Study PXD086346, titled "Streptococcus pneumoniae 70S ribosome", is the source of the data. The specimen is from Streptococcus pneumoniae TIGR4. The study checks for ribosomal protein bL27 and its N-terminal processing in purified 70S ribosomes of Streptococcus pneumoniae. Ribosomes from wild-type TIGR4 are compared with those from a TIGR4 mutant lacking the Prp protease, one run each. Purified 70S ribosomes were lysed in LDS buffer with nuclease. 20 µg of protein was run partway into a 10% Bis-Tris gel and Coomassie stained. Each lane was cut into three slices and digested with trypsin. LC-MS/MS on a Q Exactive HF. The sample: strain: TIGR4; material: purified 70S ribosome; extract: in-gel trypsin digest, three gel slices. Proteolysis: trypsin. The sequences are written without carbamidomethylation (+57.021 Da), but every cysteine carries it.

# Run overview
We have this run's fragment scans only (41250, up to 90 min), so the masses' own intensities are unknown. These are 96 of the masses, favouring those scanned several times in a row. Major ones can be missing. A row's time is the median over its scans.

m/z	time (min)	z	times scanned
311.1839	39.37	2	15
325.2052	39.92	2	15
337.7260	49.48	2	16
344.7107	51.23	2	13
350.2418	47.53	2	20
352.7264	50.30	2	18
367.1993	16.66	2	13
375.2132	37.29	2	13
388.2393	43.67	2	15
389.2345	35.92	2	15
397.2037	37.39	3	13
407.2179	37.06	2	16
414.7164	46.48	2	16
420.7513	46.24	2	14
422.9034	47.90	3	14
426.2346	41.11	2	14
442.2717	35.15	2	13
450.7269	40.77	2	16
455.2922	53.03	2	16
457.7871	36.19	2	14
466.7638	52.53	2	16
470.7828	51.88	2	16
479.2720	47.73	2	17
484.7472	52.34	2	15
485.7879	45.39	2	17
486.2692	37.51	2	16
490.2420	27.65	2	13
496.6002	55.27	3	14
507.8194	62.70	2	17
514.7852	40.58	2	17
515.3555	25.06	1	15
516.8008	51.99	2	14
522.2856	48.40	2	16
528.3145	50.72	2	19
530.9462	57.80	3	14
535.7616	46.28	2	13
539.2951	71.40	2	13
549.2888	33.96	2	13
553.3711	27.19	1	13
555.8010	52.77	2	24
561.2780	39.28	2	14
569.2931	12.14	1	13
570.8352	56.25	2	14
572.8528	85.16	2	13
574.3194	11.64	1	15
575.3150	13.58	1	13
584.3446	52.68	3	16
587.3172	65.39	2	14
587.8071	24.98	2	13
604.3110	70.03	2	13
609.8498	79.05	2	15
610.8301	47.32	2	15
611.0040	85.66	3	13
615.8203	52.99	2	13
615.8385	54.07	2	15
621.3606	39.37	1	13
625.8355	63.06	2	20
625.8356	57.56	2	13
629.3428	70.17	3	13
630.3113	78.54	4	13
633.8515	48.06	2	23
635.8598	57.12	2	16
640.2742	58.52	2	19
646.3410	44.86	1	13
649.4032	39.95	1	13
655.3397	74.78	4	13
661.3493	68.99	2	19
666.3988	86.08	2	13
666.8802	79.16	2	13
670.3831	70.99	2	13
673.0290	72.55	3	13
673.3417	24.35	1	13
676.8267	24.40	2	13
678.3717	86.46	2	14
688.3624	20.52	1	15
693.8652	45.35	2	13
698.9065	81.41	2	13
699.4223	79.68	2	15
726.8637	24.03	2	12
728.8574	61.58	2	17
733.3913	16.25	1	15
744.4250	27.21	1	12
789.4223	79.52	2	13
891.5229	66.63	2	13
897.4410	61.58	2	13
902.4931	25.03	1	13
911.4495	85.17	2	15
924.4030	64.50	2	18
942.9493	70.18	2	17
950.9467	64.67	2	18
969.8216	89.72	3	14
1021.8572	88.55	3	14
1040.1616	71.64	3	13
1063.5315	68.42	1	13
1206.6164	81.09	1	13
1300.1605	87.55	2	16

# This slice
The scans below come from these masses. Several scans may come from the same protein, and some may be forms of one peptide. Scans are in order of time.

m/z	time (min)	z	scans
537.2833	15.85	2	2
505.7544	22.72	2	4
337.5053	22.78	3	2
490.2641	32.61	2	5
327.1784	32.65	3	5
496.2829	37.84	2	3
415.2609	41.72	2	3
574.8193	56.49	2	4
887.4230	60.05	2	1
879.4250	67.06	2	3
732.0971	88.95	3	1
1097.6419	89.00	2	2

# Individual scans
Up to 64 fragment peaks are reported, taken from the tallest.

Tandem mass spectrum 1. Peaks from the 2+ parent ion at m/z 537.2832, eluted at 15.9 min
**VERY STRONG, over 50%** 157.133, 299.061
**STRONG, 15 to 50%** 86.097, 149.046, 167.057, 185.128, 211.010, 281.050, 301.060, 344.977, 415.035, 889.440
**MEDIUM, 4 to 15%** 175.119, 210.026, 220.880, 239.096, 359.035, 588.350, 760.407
Interpretation: AIEGDGKVER [probable, 90%]
From: NADH oxidase (nox, A0A0H2UQZ4)
Peak annotations: 86.097 [imm L/I] | 157.133 [a2] | 175.119 [y1] | 185.128 [b2] | 588.350 [y5] | 760.407 [y7] | 889.440 [y8]

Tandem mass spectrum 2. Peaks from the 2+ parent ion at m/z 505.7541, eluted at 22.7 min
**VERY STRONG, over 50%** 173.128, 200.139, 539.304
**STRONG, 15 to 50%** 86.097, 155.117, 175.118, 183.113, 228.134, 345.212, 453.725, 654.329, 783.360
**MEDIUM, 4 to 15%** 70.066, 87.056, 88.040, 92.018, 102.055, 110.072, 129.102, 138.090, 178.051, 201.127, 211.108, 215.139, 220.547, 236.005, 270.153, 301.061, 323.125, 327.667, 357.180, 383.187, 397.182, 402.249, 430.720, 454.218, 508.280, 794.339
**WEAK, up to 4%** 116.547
Interpretation: NLEDHNIR [secure, 99%]
From: NADH oxidase (nox, A0A0H2UQZ4)
Peak annotations: 86.097 [imm L/I] | 87.056 [a1] | 88.040 [imm D] | 102.055 [imm E] | 110.072 [imm H] | 175.118 [y1] | 200.139 [a2] | 211.108 [b2-NH3] | 228.134 [b2] | 270.153 [y4^2+] | 327.667 [y5^2+] | 357.180 [b3] | 383.187 [y6-H2O^2+] | 402.249 [y3] | 539.304 [y4] | 654.329 [y5] | 783.360 [y6]

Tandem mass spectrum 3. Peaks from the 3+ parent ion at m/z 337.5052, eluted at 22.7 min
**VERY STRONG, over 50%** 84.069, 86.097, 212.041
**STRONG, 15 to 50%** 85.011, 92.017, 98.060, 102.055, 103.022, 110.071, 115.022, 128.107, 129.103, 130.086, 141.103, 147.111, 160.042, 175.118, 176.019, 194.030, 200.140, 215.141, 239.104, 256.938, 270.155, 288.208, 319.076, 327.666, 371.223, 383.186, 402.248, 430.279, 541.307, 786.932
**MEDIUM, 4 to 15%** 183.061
The same neutral mass as scan 2, in a different charge state and at about the same time. The peaks in common include scan 2's y1, y3, y4^2+ and y5^2+.
Interpretation: NLEDHNIR [secure, 98%]
From: NADH oxidase (nox, A0A0H2UQZ4)
Peak annotations: 86.097 [imm L/I] | 102.055 [imm E] | 110.071 [imm H] | 175.118 [y1] | 200.140 [a2] | 270.155 [y4^2+] | 288.208 [y2] | 327.666 [y5^2+] | 383.186 [y6-H2O^2+] | 402.248 [y3]

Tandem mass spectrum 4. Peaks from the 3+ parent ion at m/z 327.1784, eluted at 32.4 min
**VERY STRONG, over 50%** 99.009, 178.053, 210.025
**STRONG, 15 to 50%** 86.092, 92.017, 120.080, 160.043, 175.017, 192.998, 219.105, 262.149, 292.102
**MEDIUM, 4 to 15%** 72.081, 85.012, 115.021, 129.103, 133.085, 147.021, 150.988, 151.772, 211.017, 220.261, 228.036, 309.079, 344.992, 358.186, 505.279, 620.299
Interpretation: IVFDKDSR [probable, 90%]
From: NADH oxidase (nox, A0A0H2UQZ4)
Peak annotations: 72.081 [imm V] | 120.080 [imm F] | 262.149 [y2] | 505.279 [y4] | 620.299 [y5]

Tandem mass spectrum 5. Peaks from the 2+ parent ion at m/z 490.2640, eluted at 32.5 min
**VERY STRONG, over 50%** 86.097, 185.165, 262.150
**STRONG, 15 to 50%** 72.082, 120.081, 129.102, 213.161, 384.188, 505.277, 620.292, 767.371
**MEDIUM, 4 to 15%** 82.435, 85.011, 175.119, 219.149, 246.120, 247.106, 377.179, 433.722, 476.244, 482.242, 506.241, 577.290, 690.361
The same neutral mass as scan 4, at another charge and at about the same time. Shared peaks include scan 4's y2, y4 and y5.
Interpretation: IVFDKDSR [secure, 99%]
From: NADH oxidase (nox, A0A0H2UQZ4)
Peak annotations: 72.082 [imm V] | 86.097 [imm L/I] | 120.081 [imm F] | 175.119 [y1] | 185.165 [a2] | 213.161 [b2] | 262.150 [y2] | 377.179 [y3] | 384.188 [y6^2+] | 433.722 [y7^2+] | 505.277 [y4] | 620.292 [y5] | 767.371 [y6]

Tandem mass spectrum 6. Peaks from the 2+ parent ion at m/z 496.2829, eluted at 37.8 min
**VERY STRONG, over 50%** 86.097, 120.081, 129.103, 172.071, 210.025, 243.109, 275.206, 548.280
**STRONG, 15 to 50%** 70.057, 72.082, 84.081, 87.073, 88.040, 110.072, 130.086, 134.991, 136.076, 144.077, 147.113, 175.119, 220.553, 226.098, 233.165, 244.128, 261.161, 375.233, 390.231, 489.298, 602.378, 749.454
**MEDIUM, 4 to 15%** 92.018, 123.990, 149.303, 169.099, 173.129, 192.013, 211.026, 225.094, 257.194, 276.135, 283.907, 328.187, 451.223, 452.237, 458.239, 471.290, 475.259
Interpretation: NGAFLVDKK [secure, 99%]
From: NADH oxidase (nox, A0A0H2UQZ4)
Peak annotations: 72.082 [imm V] | 84.081 [imm K-NH3] | 86.097 [imm L/I] | 88.040 [imm D] | 120.081 [imm F] | 129.103 [y1-H2O] | 130.086 [y1-NH3] | 144.077 [a2] | 147.113 [y1] | 172.071 [b2] | 233.165 [FL-CO internal] | 243.109 [b3] | 244.128 [DK internal] | 257.194 [y2-H2O] | 261.161 [FL internal] | 275.206 [y2] | 276.135 [GAF internal] | 328.187 [LVD internal] | 375.233 [y6^2+] | 390.231 [y3] | 471.290 [y4-H2O] | 489.298 [y4] | 602.378 [y5] | 749.454 [y6]

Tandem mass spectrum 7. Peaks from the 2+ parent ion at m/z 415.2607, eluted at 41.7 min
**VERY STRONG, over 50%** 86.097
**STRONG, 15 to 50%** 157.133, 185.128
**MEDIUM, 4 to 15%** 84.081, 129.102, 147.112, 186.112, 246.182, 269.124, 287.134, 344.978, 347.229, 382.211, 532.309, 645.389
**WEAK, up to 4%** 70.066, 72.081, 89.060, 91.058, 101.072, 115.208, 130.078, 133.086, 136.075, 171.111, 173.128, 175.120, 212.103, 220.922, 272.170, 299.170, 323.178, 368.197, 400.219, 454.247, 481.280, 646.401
Interpretation: LALGQTVK [secure, 98%]
From: NADH oxidase (nox, A0A0H2UQZ4)
Peak annotations: 72.081 [imm V] | 84.081 [imm K-NH3] | 86.097 [imm L/I] | 101.072 [imm Q] | 129.102 [y1-H2O] | 147.112 [y1] | 157.133 [a2] | 171.111 [LG internal] | 185.128 [b2] | 246.182 [y2] | 269.124 [GQT-H2O internal] | 287.134 [GQT internal] | 299.170 [LGQ internal] | 347.229 [y3] | 400.219 [LGQT internal] | 532.309 [y5] | 645.389 [y6]

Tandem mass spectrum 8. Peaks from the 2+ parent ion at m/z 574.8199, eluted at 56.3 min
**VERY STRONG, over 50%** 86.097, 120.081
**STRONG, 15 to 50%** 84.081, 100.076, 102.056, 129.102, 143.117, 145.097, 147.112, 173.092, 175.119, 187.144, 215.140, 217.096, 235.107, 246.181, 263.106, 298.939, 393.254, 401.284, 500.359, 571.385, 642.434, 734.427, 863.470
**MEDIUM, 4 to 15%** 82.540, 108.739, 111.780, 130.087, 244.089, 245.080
Interpretation: ATLENVQFVK [secure, 99%]
From: NADH oxidase (nox, A0A0H2UQZ4)
Peak annotations: 84.081 [imm K-NH3] | 86.097 [imm L/I] | 102.056 [imm E] | 120.081 [imm F] | 129.102 [y1-H2O] | 130.087 [y1-NH3] | 145.097 [a2] | 147.112 [y1] | 173.092 [b2] | 187.144 [TL-CO internal] | 215.140 [TL internal] | 246.181 [y2] | 393.254 [y3] | 734.427 [y6] | 863.470 [y7]

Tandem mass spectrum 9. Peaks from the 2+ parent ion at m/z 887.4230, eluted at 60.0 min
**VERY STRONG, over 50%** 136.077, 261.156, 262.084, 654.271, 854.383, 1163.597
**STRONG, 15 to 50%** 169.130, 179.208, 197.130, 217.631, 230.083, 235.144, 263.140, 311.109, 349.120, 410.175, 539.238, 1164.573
Interpretation: VYM[Oxidation]NSPVLSIDYDNK [secure, 99%]
From: NADH oxidase (nox, A0A0H2UQZ4)
Peak annotations: 136.077 [imm Y] | 197.130 [PV internal] | 235.144 [a2] | 261.156 [y2] | 262.084 [M[Oxidation]N internal] | 263.140 [b2] | 349.120 [M[Oxidation]NS internal] | 410.175 [b3] | 539.238 [y4] | 654.271 [y5] | 854.383 [y7] | 1163.597 [y10]

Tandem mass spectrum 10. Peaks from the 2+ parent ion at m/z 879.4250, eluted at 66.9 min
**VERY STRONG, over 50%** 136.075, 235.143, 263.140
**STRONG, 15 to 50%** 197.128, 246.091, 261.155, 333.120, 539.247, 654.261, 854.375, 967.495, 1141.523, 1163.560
Compared with scan 9, the neutral mass is about 16.00 Da lighter. Shared peaks include that scan's b2, y2, y4, y5 and y7.
Interpretation: VYMNSPVLSIDYDNK [probable, 90%]
From: NADH oxidase (nox, A0A0H2UQZ4)
Peak annotations: 136.075 [imm Y] | 197.128 [PV internal] | 235.143 [a2] | 246.091 [MN internal] | 261.155 [y2] | 263.140 [b2] | 333.120 [MNS internal] | 539.247 [y4] | 654.261 [y5] | 854.375 [y7]

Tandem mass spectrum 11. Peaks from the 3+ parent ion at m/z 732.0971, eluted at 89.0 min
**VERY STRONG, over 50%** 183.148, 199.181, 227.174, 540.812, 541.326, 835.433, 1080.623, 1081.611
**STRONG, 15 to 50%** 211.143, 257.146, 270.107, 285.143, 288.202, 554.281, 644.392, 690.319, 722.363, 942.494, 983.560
Interpretation: LIFATGSTPILPPIEGVEIVK [uncertain, 60%]
From: NADH oxidase (nox, A0A0H2UQZ4), if the peptide is right
Peak annotations: 199.181 [a2] | 227.174 [b2] | 540.812 [y10^2+] | 644.392 [y6] | 983.560 [y9] | 1080.623 [y10]

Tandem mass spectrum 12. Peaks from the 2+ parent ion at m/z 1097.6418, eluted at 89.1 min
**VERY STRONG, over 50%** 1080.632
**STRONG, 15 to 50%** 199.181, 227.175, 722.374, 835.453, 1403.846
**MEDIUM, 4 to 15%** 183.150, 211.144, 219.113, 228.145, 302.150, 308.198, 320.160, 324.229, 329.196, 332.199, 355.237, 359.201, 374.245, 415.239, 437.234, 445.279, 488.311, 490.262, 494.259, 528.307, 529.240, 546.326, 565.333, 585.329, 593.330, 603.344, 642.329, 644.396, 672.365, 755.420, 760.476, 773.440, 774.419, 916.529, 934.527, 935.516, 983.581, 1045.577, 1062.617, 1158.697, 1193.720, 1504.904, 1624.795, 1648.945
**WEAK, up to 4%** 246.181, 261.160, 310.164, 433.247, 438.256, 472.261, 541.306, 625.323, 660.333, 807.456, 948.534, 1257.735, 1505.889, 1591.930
Interpretation: LIFATGSTPILPPIEGVEIVK [secure, 99%]
From: NADH oxidase (nox, A0A0H2UQZ4)
Peak annotations: 183.150 [PI-CO internal] | 199.181 [a2] | 211.144 [PI internal] | 219.113 [FA internal] | 227.175 [b2] | 246.181 [y2] | 261.160 [IF internal] | 302.150 [FAT-H2O internal] | 308.198 [LPP internal] | 320.160 [FAT internal] | 324.229 [PIL internal] | 332.199 [IFA internal] | 374.245 [b3] | 433.247 [IFAT internal] | 445.279 [b4] | 488.311 [y4] | 494.259 [PPIEG internal] | 546.326 [b5] | 585.329 [b6-H2O] | 593.330 [PPIEGV internal] | 603.344 [b6] | 625.323 [PIEGVE internal] | 644.396 [y6] | 672.365 [b7-H2O] | 755.420 [y7-H2O] | 773.440 [y7] | 983.581 [y9] | 1062.617 [y10-H2O] | 1080.632 [y10] | 1193.720 [y11] | 1403.846 [y13] | 1504.904 [y14] | 1591.930 [y15] | 1648.945 [y16]

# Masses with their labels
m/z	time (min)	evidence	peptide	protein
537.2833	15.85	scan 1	AIEGDGKVER	nox
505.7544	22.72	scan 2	NLEDHNIR	nox
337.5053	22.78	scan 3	NLEDHNIR	nox
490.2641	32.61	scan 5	IVFDKDSR	nox
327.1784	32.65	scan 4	IVFDKDSR	nox
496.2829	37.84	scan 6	NGAFLVDKK	nox
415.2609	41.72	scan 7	LALGQTVK	nox
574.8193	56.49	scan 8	ATLENVQFVK	nox
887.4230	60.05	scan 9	VYM[Oxidation]NSPVLSIDYDNK	nox
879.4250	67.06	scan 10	VYMNSPVLSIDYDNK	nox
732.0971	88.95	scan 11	LIFATGSTPILPPIEGVEIVK (uncertain)	nox, if the peptide is right
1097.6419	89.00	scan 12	LIFATGSTPILPPIEGVEIVK	nox

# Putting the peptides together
- Scans 1, 2, 3, 4, 5, 6, 7, 8, 9, 10 and 12: 8 peptides of NADH oxidase (nox, A0A0H2UQZ4). These scans cover residues 75-89, 107-127, 134-143, 213-238, 273-281 and 391-398 of its 459 residues. Scan 11 may belong here too.